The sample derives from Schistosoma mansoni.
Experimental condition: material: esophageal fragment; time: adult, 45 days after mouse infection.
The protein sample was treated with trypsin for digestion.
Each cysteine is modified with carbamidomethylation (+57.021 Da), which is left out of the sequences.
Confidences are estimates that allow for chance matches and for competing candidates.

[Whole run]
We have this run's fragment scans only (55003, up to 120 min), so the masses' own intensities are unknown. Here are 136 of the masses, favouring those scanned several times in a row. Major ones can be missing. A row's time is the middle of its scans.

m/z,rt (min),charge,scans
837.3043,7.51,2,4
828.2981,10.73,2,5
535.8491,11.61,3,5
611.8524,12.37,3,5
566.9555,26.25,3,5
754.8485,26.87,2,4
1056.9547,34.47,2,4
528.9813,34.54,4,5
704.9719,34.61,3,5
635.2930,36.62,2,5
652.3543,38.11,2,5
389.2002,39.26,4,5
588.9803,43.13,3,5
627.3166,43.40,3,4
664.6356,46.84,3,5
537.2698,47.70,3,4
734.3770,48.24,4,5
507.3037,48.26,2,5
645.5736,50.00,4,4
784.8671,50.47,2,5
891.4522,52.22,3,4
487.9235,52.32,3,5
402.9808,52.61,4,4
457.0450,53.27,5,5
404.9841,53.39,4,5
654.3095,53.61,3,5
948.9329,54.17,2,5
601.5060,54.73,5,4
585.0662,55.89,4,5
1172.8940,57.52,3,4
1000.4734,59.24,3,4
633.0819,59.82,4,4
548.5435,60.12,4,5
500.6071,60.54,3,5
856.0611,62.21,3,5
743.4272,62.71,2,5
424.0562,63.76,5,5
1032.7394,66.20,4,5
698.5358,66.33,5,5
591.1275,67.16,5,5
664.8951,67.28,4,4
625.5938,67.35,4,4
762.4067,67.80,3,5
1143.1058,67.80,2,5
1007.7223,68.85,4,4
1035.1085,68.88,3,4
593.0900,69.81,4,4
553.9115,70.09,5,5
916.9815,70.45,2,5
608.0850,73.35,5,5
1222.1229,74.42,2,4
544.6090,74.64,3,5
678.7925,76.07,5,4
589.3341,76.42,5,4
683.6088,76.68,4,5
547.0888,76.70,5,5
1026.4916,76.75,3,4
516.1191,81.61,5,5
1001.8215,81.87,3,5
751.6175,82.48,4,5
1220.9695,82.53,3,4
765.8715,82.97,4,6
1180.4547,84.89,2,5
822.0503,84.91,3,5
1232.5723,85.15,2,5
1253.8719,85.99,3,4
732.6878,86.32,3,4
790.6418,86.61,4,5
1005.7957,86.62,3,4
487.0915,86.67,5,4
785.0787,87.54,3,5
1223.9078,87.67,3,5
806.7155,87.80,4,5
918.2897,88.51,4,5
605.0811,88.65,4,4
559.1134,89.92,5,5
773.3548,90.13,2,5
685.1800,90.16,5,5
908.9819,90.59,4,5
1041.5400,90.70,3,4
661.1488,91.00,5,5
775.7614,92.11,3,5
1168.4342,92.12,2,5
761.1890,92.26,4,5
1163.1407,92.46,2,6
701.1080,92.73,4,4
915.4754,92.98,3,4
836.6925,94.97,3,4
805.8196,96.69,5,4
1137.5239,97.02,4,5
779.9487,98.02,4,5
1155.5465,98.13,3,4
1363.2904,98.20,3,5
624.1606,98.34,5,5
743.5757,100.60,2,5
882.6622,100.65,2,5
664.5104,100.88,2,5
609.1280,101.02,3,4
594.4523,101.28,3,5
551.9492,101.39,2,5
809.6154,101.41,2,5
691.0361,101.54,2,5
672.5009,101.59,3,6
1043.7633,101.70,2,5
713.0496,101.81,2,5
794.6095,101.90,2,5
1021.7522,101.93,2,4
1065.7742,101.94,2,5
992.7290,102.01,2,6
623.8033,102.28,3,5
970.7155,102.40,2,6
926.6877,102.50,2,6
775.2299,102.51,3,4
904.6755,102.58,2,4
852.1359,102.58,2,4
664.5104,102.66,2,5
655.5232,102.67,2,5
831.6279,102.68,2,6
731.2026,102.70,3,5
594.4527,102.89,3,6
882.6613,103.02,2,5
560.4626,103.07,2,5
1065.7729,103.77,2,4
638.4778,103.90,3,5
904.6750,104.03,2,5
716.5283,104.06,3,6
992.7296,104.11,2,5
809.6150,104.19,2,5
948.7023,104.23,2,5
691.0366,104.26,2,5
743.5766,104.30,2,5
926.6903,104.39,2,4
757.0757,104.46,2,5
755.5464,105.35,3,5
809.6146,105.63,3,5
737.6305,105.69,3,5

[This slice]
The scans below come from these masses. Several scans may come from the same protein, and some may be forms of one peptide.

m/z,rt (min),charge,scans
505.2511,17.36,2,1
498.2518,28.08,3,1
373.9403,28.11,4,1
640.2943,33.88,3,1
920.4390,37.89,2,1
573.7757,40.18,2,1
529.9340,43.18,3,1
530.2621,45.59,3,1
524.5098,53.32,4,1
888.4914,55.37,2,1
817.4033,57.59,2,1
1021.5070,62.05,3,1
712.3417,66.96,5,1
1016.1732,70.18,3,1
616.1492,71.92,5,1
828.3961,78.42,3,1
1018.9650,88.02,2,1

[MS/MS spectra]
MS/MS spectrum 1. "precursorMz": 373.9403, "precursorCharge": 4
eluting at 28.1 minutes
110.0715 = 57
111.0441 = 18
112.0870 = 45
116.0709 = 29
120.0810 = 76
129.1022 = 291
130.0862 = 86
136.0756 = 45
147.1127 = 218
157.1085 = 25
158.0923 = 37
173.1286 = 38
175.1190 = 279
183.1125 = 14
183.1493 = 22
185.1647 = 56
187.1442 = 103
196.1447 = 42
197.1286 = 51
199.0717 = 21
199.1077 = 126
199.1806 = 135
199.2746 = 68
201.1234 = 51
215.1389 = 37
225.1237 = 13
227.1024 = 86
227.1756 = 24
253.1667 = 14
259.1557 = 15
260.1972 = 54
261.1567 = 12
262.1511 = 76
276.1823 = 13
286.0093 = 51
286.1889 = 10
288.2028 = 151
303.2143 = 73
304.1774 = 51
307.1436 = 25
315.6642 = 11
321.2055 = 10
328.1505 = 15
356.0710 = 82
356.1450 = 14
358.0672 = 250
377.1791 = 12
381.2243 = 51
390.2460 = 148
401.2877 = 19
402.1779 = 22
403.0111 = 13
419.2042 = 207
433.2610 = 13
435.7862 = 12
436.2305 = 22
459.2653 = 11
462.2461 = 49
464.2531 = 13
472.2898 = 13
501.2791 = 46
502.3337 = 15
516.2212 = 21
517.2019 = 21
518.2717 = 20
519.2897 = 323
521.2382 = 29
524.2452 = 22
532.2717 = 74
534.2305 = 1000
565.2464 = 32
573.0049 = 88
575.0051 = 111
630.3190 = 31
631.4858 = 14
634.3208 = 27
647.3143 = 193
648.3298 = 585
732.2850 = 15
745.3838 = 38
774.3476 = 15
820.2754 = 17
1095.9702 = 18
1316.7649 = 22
Identified fragments: 175.1190 (y_1 +R); 303.2143 (y_2 +K); 390.2460 (y_3 +S); 519.2897 (y_4 +E); 648.3298 (y_5 +E); 745.3838 (y_6 +P); 304.1774 (b_2 +RF); 419.2042 (b_3 +D); 534.2305 (b_4 +D); 647.3143 (b_5 +L); 157.1085 (y_1-H2O); 158.0923 (y_1-NH3); 286.1889 (y_2-NH3); 501.2791 (y_4-H2O); 630.3190 (y_5-H2O); 315.6642 (y_5-H2O++); 402.1779 (b_3-NH3); 516.2212 (b_4-H2O); 517.2019 (b_4-NH3); 276.1823 (a_2); 187.1442 (int LT-CO); 197.1286 (int LT-H2O); 199.1077 (int TP); 215.1389 (int LT); 227.1024 (int PE); 328.1505 (int TPE); 356.1450 (int PEE); 112.0870 (imm. R-NH3); 120.0810 (imm. F)
Putative peptide: RFDDLTPEESKR
How sure: confident, 99%
Close rivals: none

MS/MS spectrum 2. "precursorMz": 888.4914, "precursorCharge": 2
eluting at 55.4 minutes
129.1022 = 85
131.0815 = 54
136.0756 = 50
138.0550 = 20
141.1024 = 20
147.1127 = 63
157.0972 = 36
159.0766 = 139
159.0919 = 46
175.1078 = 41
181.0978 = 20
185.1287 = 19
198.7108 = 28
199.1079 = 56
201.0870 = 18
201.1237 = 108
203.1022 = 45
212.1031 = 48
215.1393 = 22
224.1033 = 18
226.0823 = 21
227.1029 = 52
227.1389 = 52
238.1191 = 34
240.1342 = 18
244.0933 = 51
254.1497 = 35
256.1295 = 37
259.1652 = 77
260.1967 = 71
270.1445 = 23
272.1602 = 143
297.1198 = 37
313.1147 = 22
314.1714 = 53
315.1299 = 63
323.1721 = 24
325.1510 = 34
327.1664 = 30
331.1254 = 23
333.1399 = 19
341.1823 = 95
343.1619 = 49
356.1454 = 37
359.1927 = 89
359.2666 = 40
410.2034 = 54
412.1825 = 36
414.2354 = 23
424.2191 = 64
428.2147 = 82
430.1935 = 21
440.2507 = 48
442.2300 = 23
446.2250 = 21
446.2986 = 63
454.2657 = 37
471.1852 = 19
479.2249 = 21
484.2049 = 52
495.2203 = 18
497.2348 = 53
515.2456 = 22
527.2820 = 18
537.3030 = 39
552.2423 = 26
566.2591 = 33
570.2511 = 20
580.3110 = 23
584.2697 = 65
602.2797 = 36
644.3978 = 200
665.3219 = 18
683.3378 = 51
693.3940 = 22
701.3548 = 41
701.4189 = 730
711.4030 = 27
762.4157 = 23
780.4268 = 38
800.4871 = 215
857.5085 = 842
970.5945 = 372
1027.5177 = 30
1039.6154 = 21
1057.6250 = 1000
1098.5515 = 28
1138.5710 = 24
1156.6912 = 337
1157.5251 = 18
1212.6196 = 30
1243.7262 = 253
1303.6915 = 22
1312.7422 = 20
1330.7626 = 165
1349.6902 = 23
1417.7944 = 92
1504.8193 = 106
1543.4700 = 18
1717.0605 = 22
Identified fragments: 147.1127 (y_1 +K); 260.1967 (y_2 +L); 359.2666 (y_3 +V); 446.2986 (y_4 +S); 644.3978 (y_6 +PT); 701.4189 (y_7 +G); 800.4871 (y_8 +V); 857.5085 (y_9 +G); 970.5945 (y_10 +L); 1057.6250 (y_11 +S); 1156.6912 (y_12 +V); 1243.7262 (y_13 +S); 1330.7626 (y_14 +S); 1417.7944 (y_15 +S); 1504.8193 (y_16 +S); 159.0766 (b_2 +SA); 272.1602 (b_3 +L); 359.1927 (b_4 +S); 446.2250 (b_5 +S); 129.1022 (y_1-H2O); 1039.6154 (y_11-H2O); 1312.7422 (y_14-H2O); 254.1497 (b_3-H2O); 341.1823 (b_4-H2O); 428.2147 (b_5-H2O); 515.2456 (b_6-H2O); 602.2797 (b_7-H2O); 131.0815 (a_2); 157.0972 (int GV); 181.0978 (int PT-H2O); 185.1287 (int AL); 199.1079 (int PT); 201.1237 (int LS); 238.1191 (int GPT-H2O); 256.1295 (int GPT); 343.1619 (int GPTS)
Putative peptide: SALSSSSVSLGVGPTSVLK
How sure: confident, 99%
Close rivals: none

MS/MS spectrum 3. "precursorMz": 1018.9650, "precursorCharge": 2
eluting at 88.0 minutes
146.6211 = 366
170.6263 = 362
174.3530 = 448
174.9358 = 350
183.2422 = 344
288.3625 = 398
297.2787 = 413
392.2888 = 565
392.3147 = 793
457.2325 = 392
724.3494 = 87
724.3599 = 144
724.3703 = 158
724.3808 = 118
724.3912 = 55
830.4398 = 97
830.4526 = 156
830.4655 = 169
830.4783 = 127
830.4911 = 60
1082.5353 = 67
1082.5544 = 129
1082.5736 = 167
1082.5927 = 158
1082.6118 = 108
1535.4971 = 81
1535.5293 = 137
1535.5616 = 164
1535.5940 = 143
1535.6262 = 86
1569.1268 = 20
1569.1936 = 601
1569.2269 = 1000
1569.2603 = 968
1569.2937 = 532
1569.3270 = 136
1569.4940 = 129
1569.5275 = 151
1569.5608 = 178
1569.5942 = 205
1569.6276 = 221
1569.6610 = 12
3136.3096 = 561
Identified fragments: no assignments
Putative peptide: no reliable match

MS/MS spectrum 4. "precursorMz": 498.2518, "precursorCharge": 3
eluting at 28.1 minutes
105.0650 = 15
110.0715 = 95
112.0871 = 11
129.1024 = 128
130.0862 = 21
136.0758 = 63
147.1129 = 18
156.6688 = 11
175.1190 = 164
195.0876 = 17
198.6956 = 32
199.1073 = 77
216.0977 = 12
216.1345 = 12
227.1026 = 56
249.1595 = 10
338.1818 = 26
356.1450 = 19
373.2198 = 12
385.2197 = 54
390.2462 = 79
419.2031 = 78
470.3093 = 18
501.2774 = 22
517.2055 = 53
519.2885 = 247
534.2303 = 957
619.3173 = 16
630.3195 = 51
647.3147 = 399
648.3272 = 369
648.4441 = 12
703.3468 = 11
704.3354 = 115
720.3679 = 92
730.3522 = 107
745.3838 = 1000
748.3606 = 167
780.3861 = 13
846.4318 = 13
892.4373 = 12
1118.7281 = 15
Same neutral mass as scan 1, in a different charge state and at about the same time. The peaks in common include scan 1's b_3, b_4, b_5, y_1, y_3, y_4, y_5 and y_6.
Identified fragments: 175.1190 (y_1 +R); 390.2462 (y_3 +SK); 519.2885 (y_4 +E); 648.3272 (y_5 +E); 745.3838 (y_6 +P); 846.4318 (y_7 +T); 419.2031 (b_3 +RFD); 534.2303 (b_4 +D); 647.3147 (b_5 +L); 748.3606 (b_6 +T); 373.2198 (y_3-NH3); 501.2774 (y_4-H2O); 630.3195 (y_5-H2O); 517.2055 (b_4-NH3); 730.3522 (b_6-H2O); 619.3173 (a_5); 720.3679 (a_6); 199.1073 (int TP); 216.1345 (int SK); 227.1026 (int PE); 356.1450 (int PEE); 112.0871 (imm. R-NH3)
Putative peptide: RFDDLTPEESKR
How sure: confident, 99%
Close rivals: none

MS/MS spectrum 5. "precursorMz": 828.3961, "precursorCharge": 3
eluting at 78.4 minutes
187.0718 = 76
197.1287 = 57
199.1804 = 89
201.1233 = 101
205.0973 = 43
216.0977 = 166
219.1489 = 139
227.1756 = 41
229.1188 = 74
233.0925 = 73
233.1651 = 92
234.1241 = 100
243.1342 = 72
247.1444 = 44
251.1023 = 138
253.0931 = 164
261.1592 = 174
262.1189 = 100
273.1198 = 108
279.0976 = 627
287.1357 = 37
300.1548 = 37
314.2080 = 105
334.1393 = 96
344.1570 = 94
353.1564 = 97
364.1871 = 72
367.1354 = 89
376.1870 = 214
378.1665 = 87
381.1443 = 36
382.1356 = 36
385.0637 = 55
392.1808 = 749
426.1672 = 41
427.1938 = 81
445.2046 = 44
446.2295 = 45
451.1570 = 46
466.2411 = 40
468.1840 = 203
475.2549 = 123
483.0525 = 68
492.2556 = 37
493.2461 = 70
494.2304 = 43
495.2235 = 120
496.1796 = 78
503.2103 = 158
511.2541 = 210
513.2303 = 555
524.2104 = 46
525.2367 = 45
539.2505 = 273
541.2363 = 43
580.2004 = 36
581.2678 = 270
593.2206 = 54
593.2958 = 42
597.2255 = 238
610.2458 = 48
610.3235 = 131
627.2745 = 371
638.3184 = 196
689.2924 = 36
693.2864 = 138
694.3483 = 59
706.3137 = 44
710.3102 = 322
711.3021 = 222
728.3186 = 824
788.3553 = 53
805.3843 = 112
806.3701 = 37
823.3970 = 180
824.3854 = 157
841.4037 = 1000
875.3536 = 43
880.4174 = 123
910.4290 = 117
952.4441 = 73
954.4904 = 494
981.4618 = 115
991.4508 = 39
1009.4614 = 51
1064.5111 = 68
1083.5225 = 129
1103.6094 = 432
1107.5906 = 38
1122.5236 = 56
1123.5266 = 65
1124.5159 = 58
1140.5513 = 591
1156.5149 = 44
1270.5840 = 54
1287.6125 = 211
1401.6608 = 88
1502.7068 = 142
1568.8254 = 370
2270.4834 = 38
Identified fragments: 513.2303 (y_4); 627.2745 (y_5 +N); 728.3186 (y_6 +T); 841.4037 (y_7 +L); 954.4904 (y_8 +I); 1083.5225 (y_9 +E); 1140.5513 (y_10 +G); 1287.6125 (y_11 +F); 1401.6608 (y_12 +N); 1502.7068 (y_13 +T); 279.0976 (b_2 +YD); 392.1808 (b_3 +L); 539.2505 (b_4 +F); 638.3184 (b_5 +V); 910.4290 (b_8 +GSQ); 981.4618 (b_9 +A); 243.1342 (y_2-H2O); 495.2235 (y_4-H2O); 610.2458 (y_5-NH3); 710.3102 (y_6-H2O); 823.3970 (y_7-H2O); 824.3854 (y_7-NH3); 1123.5266 (y_10-NH3); 1270.5840 (y_11-NH3); 1064.5111 (b_10-H2O); 251.1023 (a_2); 364.1871 (a_3); 511.2541 (a_4); 610.3235 (a_5); 187.0718 (int GE); 199.1804 (int IL-CO); 201.1233 (int DL-CO); 205.0973 (int FG); 216.0977 (int SQ); 219.1489 (int FV-CO); 227.1756 (int IL); 229.1188 (int DL); 233.1651 (int LF-CO); 234.1241 (int NF-CO); 247.1444 (int FV); 253.0931 (int HD); 261.1592 (int LF); 262.1189 (int NF); 273.1198 (int GSQ); 287.1357 (int SQA); 300.1548 (int GEI); 334.1393 (int FGE); 344.1570 (int GSQA); 353.1564 (int TNH); 367.1354 (int NHD); 376.1870 (int DLF); 382.1356 (int HDE); 466.2411 (int LTNH); 468.1840 (int TNHD); 475.2549 (int DLFV); 496.1796 (int NHDE)
Putative peptide: YDLFVGSQATNFGEILTNHDEL
How sure: probable, 95%
Close rivals: none

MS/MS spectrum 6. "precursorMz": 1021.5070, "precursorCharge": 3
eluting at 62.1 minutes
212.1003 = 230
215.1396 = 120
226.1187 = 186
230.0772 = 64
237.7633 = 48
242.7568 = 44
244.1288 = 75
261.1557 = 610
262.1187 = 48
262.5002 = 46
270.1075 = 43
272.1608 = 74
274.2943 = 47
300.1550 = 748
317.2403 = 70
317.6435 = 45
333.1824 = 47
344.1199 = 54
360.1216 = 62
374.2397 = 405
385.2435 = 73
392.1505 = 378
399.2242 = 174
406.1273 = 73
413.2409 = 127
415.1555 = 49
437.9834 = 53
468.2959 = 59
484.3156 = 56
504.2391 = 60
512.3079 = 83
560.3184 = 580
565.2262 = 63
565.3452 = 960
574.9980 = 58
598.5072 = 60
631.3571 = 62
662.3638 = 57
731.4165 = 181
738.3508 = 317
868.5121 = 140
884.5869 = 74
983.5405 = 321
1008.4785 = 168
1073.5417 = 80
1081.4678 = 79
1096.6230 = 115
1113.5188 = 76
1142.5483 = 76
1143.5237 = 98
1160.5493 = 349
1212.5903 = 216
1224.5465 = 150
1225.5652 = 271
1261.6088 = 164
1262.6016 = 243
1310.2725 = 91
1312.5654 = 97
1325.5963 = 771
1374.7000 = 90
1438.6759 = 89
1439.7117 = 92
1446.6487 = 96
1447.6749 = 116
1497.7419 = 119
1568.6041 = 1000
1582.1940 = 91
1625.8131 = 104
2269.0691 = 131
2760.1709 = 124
Identified fragments: 261.1557 (y_2 +NK); 374.2397 (y_3 +I); 560.3184 (y_4 +W); 631.3571 (y_5 +A); 1008.4785 (y_8 +EM[+15.9949]T); 1224.5465 (y_10 +SE); 1325.5963 (y_11 +T); 1438.6759 (y_12 +I); 300.1550 (b_3 +LGE); 413.2409 (b_4 +I); 512.3079 (b_5 +V); 868.5121 (b_8 +DKI); 983.5405 (b_9 +D); 1096.6230 (b_10 +L); 244.1288 (y_2-NH3); 1160.5493 (y_10-CH4SO); 1261.6088 (y_11-CH4SO); 272.1608 (a_3); 385.2435 (a_4); 484.3156 (a_5); 344.1199 (int NND); 399.2242 (int GEIV); 406.1273 (int EEM[+15.9949]); 415.1555 (int NDGQ); 1262.6016 (y_11-CH4SO 13C)
Putative peptide: LGEIVDKIDLNNDGQITSEEM[+15.9949]TAWINK
How sure: confident, 99%
Close rivals: none

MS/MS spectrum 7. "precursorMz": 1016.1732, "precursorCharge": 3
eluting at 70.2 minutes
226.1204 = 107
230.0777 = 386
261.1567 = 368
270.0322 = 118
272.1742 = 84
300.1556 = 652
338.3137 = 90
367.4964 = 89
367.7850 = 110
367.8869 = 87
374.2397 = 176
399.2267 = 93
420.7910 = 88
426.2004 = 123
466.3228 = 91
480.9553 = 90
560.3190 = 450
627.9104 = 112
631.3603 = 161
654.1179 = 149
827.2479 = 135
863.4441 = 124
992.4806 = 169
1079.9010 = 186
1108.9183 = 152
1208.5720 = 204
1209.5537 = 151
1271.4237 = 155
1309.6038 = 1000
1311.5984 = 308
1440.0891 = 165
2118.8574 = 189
Against scan 6, this peptide measures about 16.00 Da lighter. The peaks in common include that scan's b_3, y_2, y_3, y_4 and y_5. Moved by the same mass: scan 6's y_8 to 992.4806, y_10 to 1208.5720, y_11 to 1309.6038.
Identified fragments: 261.1567 (y_2 +NK); 374.2397 (y_3 +I); 560.3190 (y_4 +W); 631.3603 (y_5 +A); 863.4441 (y_7 +MT); 992.4806 (y_8 +E); 1208.5720 (y_10 +SE); 1309.6038 (y_11 +T); 300.1556 (b_3 +LGE); 230.0777 (int ND); 399.2267 (int GEIV)
Putative peptide: LGEIVDKIDLNNDGQITSEEMTAWINK
How sure: probable, 90%
Close rivals: none

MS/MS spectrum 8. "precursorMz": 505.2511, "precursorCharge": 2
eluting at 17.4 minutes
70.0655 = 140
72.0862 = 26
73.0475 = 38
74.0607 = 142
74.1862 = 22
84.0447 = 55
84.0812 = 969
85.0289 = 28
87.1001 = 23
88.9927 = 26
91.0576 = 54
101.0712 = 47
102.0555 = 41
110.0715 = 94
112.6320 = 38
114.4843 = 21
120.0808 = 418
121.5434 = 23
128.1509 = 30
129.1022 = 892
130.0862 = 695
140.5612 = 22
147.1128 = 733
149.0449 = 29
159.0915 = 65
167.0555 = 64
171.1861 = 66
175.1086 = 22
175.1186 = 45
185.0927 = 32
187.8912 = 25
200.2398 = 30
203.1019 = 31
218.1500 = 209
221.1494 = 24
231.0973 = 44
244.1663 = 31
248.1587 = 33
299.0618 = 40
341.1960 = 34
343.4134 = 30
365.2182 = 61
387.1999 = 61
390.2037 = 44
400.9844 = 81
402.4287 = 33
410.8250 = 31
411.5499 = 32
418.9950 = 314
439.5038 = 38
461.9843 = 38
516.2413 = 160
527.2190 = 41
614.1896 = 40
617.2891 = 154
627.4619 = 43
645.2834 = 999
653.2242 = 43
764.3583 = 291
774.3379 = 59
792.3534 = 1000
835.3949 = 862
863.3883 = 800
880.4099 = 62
Identified fragments: 147.1128 (y_1 +K); 218.1500 (y_2 +A); 365.2182 (y_3 +F); 390.2037 (y_6++ +REE); 231.0973 (b_2 +TE); 387.1999 (b_3 +R); 516.2413 (b_4 +E); 645.2834 (b_5 +E); 792.3534 (b_6 +F); 863.3883 (b_7 +A); 129.1022 (y_1-H2O); 130.0862 (y_1-NH3); 774.3379 (b_6-H2O); 74.0607 (a_1); 203.1019 (a_2); 617.2891 (a_5); 764.3583 (a_6); 835.3949 (a_7); 84.0447 (imm. E-H2O); 84.0812 (imm. K-NH3); 102.0555 (imm. E); 120.0808 (imm. F)
Putative peptide: TEREEFAK
How sure: confident, 99%
Close rivals: none

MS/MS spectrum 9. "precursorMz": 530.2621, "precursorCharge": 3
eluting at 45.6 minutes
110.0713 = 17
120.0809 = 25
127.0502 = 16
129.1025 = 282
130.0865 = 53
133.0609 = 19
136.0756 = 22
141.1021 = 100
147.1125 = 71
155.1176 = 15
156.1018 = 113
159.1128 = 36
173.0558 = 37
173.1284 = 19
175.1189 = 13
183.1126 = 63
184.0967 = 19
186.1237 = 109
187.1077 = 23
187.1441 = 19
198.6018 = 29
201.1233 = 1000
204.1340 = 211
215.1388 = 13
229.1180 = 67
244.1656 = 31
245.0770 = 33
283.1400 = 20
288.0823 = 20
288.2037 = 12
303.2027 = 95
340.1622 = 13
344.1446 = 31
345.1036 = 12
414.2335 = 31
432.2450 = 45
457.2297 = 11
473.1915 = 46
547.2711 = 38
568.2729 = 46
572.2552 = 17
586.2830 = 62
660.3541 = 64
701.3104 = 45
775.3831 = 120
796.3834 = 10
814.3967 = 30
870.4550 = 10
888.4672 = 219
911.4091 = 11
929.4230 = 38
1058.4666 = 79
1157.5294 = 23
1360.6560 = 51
Identified fragments: 147.1125 (y_1 +K); 204.1340 (y_2 +G); 303.2027 (y_3 +V); 432.2450 (y_4 +E); 547.2711 (y_5 +D); 660.3541 (y_6 +L); 775.3831 (y_7 +D); 888.4672 (y_8 +L); 1360.6560 (y_13); 229.1180 (b_2 +DI); 344.1446 (b_3 +N[+0.9840]); 701.3104 (b_7); 814.3967 (b_8 +L); 929.4230 (b_9 +D); 1157.5294 (b_11 +LD); 129.1025 (y_1-H2O); 130.0865 (y_1-NH3); 186.1237 (y_2-H2O); 187.1077 (y_2-NH3); 414.2335 (y_4-H2O); 870.4550 (y_8-H2O); 796.3834 (b_8-H2O); 911.4091 (b_9-H2O); 201.1233 (a_2); 173.0558 (int N[+0.9840]G); 245.0770 (int DE); 288.0823 (int N[+0.9840]GD); 345.1036 (int N[+0.9840]GDG); 457.2297 (int LDLD)
Putative peptide: DIN[+0.9840]GDGKLDLDEVGK
How sure: confident, 98%
Close rivals: none

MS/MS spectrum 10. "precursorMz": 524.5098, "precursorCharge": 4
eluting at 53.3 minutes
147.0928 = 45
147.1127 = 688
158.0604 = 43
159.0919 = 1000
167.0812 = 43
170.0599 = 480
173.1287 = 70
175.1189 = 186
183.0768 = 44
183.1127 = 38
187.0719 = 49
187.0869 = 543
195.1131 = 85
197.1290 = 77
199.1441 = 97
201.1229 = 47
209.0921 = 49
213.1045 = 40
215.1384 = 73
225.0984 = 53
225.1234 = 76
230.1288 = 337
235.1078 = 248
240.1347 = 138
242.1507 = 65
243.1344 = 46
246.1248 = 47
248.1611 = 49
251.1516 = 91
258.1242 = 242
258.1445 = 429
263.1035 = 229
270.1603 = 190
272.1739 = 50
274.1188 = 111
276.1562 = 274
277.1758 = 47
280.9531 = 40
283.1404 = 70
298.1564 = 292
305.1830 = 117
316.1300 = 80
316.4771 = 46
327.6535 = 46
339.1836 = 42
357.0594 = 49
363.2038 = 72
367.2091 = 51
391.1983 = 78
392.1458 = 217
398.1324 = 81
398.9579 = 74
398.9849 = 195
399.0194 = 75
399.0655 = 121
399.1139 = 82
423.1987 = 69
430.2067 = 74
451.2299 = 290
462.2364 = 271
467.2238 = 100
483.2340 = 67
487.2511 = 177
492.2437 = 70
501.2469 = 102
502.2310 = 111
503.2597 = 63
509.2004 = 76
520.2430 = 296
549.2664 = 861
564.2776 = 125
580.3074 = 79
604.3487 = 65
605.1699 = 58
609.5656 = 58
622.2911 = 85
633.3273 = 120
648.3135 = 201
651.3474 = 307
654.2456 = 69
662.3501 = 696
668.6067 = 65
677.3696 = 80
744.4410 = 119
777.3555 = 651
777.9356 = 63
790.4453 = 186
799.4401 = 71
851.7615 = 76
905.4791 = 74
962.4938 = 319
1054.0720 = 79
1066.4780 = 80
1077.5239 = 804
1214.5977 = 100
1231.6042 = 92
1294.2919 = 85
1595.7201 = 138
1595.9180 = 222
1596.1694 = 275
Identified fragments: 147.1127 (y_1 +K); 276.1562 (y_2 +E); 462.2364 (y_3 +W); 549.2664 (y_4 +S); 662.3501 (y_5 +L); 790.4453 (y_6 +K); 905.4791 (y_7 +D); 962.4938 (y_8 +G); 1077.5239 (y_9 +D); 483.2340 (y_12+++ +ELQ); 258.1242 (b_2 +AW); 501.2469 (b_4 +KD); 648.3135 (b_5 +F); 777.3555 (b_6 +E); 258.1445 (y_2-H2O); 230.1288 (a_2); 173.1287 (int LS-CO); 183.1127 (int LS-H2O); 201.1229 (int LS); 215.1384 (int EL-CO); 225.1234 (int EL-H2O); 235.1078 (int DF-CO); 242.1507 (int LQ); 243.1344 (int EL); 246.1248 (int SW-CO); 263.1035 (int DF); 274.1188 (int SW); 316.1300 (int WE); 391.1983 (int KDF); 392.1458 (int DFE); 430.2067 (int WKD); 520.2430 (int KDFE); 159.0919 (imm. W)
Putative peptide: AWKDFELQDGDKLSWEK
How sure: confident, 99%
Close rivals: none

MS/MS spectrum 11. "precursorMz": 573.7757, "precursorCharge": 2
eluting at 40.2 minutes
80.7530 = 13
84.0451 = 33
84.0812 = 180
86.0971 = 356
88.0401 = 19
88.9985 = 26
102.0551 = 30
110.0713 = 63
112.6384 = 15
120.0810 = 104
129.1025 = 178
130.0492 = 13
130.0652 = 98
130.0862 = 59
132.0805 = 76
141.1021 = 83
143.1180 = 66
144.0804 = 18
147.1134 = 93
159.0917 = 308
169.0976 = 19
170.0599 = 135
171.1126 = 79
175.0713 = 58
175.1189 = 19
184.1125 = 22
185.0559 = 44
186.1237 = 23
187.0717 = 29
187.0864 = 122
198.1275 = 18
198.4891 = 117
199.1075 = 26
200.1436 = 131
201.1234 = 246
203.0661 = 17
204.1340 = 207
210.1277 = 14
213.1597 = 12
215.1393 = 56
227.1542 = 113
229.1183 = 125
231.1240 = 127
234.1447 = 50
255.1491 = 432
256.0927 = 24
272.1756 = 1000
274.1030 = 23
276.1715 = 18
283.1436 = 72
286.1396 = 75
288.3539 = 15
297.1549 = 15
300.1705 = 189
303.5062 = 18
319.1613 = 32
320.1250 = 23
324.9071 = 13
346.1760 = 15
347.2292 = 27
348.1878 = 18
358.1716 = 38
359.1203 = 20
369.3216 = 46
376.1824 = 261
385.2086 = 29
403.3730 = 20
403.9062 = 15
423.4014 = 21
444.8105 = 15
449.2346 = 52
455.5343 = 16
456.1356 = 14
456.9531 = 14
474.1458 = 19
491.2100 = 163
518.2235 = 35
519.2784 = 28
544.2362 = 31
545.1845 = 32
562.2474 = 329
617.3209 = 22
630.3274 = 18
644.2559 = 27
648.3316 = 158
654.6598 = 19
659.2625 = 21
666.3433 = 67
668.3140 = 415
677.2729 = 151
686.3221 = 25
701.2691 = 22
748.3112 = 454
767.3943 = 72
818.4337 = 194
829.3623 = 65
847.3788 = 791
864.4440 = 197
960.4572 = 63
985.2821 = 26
Identified fragments: 147.1134 (y_1 +K); 204.1340 (y_2 +G); 319.1613 (y_3 +D); 376.1824 (y_4 +G); 491.2100 (y_5 +D); 562.2474 (y_6 +A); 677.2729 (y_7 +D); 748.3112 (y_8 +A); 847.3788 (y_9 +V); 960.4572 (y_10 +I); 300.1705 (b_2 +WI); 129.1025 (y_1-H2O); 130.0862 (y_1-NH3); 186.1237 (y_2-H2O); 358.1716 (y_4-H2O); 544.2362 (y_6-H2O); 659.2625 (y_7-H2O); 829.3623 (y_9-H2O); 272.1756 (a_2); 143.1180 (int VA-CO); 171.1126 (int VA); 187.0717 (int AD); 213.1597 (int IV); 286.1396 (int VAD); 359.1203 (int DADG); 84.0812 (imm. K-NH3); 86.0971 (imm. L/I); 88.0401 (imm. D); 159.0917 (imm. W)
Putative peptide: WIVADADGDGK
How sure: confident, 99%
Close rivals: none
Probably co-isolated: DSAFKHPAPTFGDLSK (3+, m/z 573.29): 203.0661 (b_2); 234.1447 (y_2); 274.1030 (b_3); 347.2292 (y_3); 519.2784 (y_5); 666.3433 (y_6); 686.3221 (b_6); 767.3943 (y_7); 864.4440 (y_8)

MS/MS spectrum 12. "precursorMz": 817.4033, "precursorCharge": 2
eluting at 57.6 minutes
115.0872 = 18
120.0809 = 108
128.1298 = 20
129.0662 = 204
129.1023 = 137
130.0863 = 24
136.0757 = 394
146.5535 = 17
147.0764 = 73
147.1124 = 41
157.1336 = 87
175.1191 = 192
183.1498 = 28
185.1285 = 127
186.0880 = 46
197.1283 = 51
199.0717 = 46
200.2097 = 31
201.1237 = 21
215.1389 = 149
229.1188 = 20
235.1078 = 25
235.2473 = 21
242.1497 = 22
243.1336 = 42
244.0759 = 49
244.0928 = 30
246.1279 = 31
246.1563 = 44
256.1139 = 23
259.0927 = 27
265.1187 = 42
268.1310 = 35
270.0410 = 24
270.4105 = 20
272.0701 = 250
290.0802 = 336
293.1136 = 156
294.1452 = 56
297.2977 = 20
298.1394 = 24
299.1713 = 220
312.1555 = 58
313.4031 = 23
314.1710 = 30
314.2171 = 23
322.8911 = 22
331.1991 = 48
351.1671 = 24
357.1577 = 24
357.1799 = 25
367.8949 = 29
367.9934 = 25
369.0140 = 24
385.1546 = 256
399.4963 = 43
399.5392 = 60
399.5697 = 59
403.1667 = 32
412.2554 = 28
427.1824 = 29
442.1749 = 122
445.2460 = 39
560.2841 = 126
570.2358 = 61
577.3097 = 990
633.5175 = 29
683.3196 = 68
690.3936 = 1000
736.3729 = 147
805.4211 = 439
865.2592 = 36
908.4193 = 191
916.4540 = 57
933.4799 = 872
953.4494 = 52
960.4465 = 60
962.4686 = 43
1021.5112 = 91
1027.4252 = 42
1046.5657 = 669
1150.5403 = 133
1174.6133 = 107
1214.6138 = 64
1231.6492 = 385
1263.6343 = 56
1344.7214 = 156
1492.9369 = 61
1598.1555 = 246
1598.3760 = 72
Identified fragments: 175.1191 (y_1 +R); 246.1563 (y_2 +A); 577.3097 (y_5 +PSF); 690.3936 (y_6 +I); 805.4211 (y_7 +D); 933.4799 (y_8 +Q); 1046.5657 (y_9 +I); 1174.6133 (y_10 +Q); 1231.6492 (y_11 +G); 1344.7214 (y_12 +L); 290.0802 (b_2 +EC); 403.1667 (b_3 +L); 560.2841 (y_5-NH3); 916.4540 (y_8-NH3); 1214.6138 (y_11-NH3); 272.0701 (b_2-H2O); 385.1546 (b_3-H2O); 442.1749 (b_4-H2O); 570.2358 (b_5-H2O); 683.3196 (b_6-H2O); 186.0880 (int GQ); 201.1237 (int DI-CO); 229.1188 (int DI); 235.1078 (int SF); 242.1497 (int QI); 244.0928 (int QD); 299.1713 (int LGQ); 357.1799 (int IQD); 412.2554 (int LGQI); 445.2460 (int IPSF); 120.0809 (imm. F)
Putative peptide: ECLGQIQDIPSFAR
How sure: confident, 99%
Close rivals: none

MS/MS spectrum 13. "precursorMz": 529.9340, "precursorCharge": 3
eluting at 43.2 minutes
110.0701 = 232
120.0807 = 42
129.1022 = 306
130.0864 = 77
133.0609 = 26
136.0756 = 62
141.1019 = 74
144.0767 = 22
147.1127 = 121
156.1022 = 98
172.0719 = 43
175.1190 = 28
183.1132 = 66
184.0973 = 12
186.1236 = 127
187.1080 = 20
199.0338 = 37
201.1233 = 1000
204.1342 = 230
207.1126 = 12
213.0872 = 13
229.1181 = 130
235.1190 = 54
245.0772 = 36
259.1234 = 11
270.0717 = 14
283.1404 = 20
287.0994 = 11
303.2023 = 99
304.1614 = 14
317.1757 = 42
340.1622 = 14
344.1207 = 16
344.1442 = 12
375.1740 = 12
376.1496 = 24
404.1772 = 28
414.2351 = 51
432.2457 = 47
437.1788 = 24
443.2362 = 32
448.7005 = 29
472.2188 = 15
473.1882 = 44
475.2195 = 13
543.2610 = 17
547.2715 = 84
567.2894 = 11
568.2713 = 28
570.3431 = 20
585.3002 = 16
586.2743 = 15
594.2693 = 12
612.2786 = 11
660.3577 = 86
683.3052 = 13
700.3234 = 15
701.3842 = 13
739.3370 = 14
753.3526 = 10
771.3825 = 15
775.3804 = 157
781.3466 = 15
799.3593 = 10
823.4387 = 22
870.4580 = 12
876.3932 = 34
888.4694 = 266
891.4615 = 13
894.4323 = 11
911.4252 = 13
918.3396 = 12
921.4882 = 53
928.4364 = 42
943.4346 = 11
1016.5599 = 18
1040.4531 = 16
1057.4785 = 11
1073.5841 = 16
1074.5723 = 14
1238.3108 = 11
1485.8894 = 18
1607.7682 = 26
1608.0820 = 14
Against scan 9, the neutral mass is about 0.98 Da lighter. Recurring here: scan 9's y_1, y_2, y_3, y_4, y_5, y_6, y_7 and y_8. Moved by the same mass: scan 9's b_7 to 700.3234, b_9 to 928.4364.
Identified fragments: 147.1127 (y_1 +K); 204.1342 (y_2 +G); 303.2023 (y_3 +V); 432.2457 (y_4 +E); 547.2715 (y_5 +D); 660.3577 (y_6 +L); 775.3804 (y_7 +D); 888.4694 (y_8 +L); 1016.5599 (y_9 +K); 1073.5841 (y_10 +G); 229.1181 (b_2 +DI); 700.3234 (b_7); 928.4364 (b_9 +LD); 129.1022 (y_1-H2O); 130.0864 (y_1-NH3); 186.1236 (y_2-H2O); 187.1080 (y_2-NH3); 414.2351 (y_4-H2O); 870.4580 (y_8-H2O); 683.3052 (b_7-NH3); 201.1233 (a_2); 144.0767 (int NG-CO); 172.0719 (int NG); 245.0772 (int DE); 287.0994 (int NGD); 344.1207 (int NGDG); 344.1442 (int DLD); 473.1882 (int DLDE)
Putative peptide: DINGDGKLDLDEVGK
How sure: confident, 99%
Close rivals: none

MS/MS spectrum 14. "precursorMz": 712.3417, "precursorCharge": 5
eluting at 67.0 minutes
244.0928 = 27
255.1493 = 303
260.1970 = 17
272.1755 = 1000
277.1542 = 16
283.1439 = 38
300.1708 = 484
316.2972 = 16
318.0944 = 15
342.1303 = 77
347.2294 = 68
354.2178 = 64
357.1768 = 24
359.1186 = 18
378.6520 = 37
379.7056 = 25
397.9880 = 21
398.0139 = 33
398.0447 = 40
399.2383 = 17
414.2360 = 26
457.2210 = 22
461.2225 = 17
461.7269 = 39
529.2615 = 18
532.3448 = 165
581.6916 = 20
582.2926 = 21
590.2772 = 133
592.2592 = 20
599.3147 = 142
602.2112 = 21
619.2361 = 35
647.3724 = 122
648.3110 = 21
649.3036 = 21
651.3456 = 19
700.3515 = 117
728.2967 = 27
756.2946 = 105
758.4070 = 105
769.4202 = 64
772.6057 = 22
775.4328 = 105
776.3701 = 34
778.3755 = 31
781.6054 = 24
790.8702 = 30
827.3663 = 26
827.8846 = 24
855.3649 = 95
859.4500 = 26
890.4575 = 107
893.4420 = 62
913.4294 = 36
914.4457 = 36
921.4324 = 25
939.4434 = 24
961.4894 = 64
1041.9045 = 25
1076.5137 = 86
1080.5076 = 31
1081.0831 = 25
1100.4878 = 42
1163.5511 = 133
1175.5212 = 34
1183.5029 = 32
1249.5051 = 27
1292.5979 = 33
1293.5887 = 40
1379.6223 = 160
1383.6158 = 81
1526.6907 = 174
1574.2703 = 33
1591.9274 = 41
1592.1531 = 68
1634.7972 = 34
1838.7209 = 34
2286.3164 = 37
Identified fragments: 347.2294 (y_3 +LSK); 532.3448 (y_5 +GK); 647.3724 (y_6 +D); 775.4328 (y_7 +Q); 890.4575 (y_8 +D); 961.4894 (y_9 +A); 1076.5137 (y_10 +D); 1163.5511 (y_11 +S); 1292.5979 (y_12 +E); 1379.6223 (y_13 +S); 1526.6907 (y_14 +F); 939.4434 (y_17++ +THL); 300.1708 (b_2 +WI); 399.2383 (b_3 +V); 758.4070 (y_7-NH3); 379.7056 (y_7-NH3++); 1080.5076 (y_20-NH3++); 1383.6158 (b_24-NH3++); 272.1755 (a_2); 244.0928 (int DQ); 342.1303 (int PED); 359.1186 (int DQD); 414.2360 (int DGKL); 619.2361 (int PEDYN); 756.2946 (int PEDYNH)
Putative peptide: WIVPEDYNHVQAEVTHLFSESDADQDGKLSK
How sure: probable, 90%
Close rivals: none

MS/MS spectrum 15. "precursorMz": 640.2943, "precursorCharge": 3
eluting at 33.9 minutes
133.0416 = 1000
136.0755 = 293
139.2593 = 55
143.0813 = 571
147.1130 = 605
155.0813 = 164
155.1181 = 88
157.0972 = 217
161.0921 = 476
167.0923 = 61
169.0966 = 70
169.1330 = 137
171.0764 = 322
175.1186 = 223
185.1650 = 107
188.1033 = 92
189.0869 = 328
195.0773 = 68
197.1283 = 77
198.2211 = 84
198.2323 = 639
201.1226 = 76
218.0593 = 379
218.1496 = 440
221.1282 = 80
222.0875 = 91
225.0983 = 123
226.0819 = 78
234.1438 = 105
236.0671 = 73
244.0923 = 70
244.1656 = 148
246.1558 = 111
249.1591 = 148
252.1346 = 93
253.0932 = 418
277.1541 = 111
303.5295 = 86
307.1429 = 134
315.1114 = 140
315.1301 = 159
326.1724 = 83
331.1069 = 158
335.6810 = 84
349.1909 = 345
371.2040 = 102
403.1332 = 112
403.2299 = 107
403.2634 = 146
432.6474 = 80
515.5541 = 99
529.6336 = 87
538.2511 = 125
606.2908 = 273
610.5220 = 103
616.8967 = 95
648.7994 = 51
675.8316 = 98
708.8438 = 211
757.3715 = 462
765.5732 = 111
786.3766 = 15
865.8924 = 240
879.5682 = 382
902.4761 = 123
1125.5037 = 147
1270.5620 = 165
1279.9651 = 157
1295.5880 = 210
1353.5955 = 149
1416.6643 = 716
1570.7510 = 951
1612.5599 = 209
Identified fragments: 147.1130 (y_1 +K); 218.1496 (y_2 +A); 349.1909 (y_3 +M); 606.2908 (y_5 +QE); 1416.6643 (y_12); 708.8438 (y_12++); 757.3715 (y_13++ +P); 1570.7510 (y_14 +G); 865.8924 (y_15++ +C); 189.0869 (b_2 +ST); 201.1226 (y_2-NH3); 171.0764 (b_2-H2O); 331.1069 (b_3-H2O); 161.0921 (a_2); 252.1346 (int GPP); 315.1114 (int CGP); 326.1724 (int PVE); 371.2040 (int DRV); 538.2511 (int PPVED); 133.0416 (imm. C(cam))
Putative peptide: STCGPPVEDRVDQEMAK
How sure: confident, 99%
Close rivals: none

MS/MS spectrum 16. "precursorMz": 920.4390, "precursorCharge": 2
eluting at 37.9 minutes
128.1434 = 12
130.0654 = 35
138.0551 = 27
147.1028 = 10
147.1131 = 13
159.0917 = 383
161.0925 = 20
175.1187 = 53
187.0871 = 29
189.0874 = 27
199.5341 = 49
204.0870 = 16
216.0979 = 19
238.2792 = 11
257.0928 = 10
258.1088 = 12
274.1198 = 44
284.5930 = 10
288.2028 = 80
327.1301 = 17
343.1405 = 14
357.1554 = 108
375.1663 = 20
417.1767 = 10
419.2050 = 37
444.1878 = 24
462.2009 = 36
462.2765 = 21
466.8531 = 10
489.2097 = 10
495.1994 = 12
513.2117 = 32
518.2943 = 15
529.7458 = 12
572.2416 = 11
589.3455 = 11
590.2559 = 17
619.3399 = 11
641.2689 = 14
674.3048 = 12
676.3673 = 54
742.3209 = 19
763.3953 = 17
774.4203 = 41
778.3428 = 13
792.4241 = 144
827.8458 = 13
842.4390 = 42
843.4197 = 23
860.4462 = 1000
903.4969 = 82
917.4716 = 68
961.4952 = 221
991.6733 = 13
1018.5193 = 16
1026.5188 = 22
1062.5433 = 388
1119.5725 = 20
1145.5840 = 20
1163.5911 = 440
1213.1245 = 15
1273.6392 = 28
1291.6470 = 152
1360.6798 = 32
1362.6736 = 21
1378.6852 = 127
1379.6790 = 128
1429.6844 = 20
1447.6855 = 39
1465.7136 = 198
Identified fragments: 175.1187 (y_1 +R); 288.2028 (y_2 +L); 518.2943 (y_4 +TE); 619.3399 (y_5 +T); 676.3673 (y_6 +G); 763.3953 (y_7 +S); 860.4462 (y_8 +P); 961.4952 (y_9 +T); 1062.5433 (y_10 +T); 1163.5911 (y_11 +T); 1291.6470 (y_12 +Q); 1378.6852 (y_13 +S); 1465.7136 (y_14 +S); 189.0874 (b_2 +ST); 375.1663 (b_3 +W); 462.2009 (b_4 +S); 778.3428 (b_7 +SQT); 842.4390 (y_8-H2O); 843.4197 (y_8-NH3); 1145.5840 (y_11-H2O); 1273.6392 (y_12-H2O); 1360.6798 (y_13-H2O); 357.1554 (b_3-H2O); 444.1878 (b_4-H2O); 161.0925 (a_2); 216.0979 (int SQ); 274.1198 (int WS); 489.2097 (int WSSQ); 159.0917 (imm. W); 1379.6790 (y_13 13C)
Putative peptide: STWSSQTTTPSGTTELR
How sure: confident, 99%
Close rivals: none

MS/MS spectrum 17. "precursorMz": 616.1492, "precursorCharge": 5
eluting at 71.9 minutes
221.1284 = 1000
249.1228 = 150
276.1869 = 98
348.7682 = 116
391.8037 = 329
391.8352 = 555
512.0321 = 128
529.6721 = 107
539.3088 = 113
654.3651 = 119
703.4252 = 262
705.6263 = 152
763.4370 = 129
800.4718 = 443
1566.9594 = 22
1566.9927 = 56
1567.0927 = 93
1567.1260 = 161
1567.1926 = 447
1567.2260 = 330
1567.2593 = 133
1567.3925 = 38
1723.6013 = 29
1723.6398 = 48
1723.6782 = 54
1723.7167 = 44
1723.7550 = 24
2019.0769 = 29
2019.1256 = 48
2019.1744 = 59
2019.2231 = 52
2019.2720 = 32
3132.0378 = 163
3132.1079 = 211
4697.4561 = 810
Identified fragments: no assignments
Putative peptide: no peptide assigned

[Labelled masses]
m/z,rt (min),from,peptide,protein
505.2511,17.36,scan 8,TEREEFAK,Reticulocalbin-3 (G4V611)
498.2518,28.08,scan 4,RFDDLTPEESKR,Reticulocalbin-3 (G4V611)
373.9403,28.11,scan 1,RFDDLTPEESKR,Reticulocalbin-3 (G4V611)
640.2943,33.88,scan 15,STCGPPVEDRVDQEMAK,"Nuclear protein localization, putative (C4Q7T4)"
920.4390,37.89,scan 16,STWSSQTTTPSGTTELR,"Nuclear protein localization, putative (C4Q7T4)"
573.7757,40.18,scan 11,WIVADADGDGK,Reticulocalbin-3 (G4V611)
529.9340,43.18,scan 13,DINGDGKLDLDEVGK,Reticulocalbin-3 (G4V611)
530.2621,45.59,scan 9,DIN[+0.9840]GDGKLDLDEVGK,Reticulocalbin-3 (G4V611)
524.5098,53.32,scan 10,AWKDFELQDGDKLSWEK,Reticulocalbin-3 (G4V611)
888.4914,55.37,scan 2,SALSSSSVSLGVGPTSVLK,"Nuclear protein localization, putative (C4Q7T4)"
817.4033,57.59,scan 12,ECLGQIQDIPSFAR,"Nuclear protein localization, putative (C4Q7T4)"
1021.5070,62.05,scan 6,LGEIVDKIDLNNDGQITSEEM[+15.9949]TAWINK,Reticulocalbin-3 (G4V611)
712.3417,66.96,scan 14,WIVPEDYNHVQAEVTHLFSESDADQDGKLSK,Reticulocalbin-3 (G4V611)
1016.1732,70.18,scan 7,LGEIVDKIDLNNDGQITSEEMTAWINK,Reticulocalbin-3 (G4V611)
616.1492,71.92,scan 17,not assigned,-
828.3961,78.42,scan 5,YDLFVGSQATNFGEILTNHDEL,Reticulocalbin-3 (G4V611)
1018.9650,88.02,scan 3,not assigned,-

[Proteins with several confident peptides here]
- Scans 1, 4, 5, 6, 7, 8, 9, 10, 11, 13 and 14: 8 peptides of Reticulocalbin-3 (G4V611). These scans cover residues 62-73, 75-101, 114-130, 161-171, 234-241, 244-289 and 296-317 of its 317 residues.
- Scans 2, 12, 15 and 16: 4 peptides of Nuclear protein localization, putative (C4Q7T4). These scans cover residues 104-120, 495-508 and 625-660 of its 692 residues.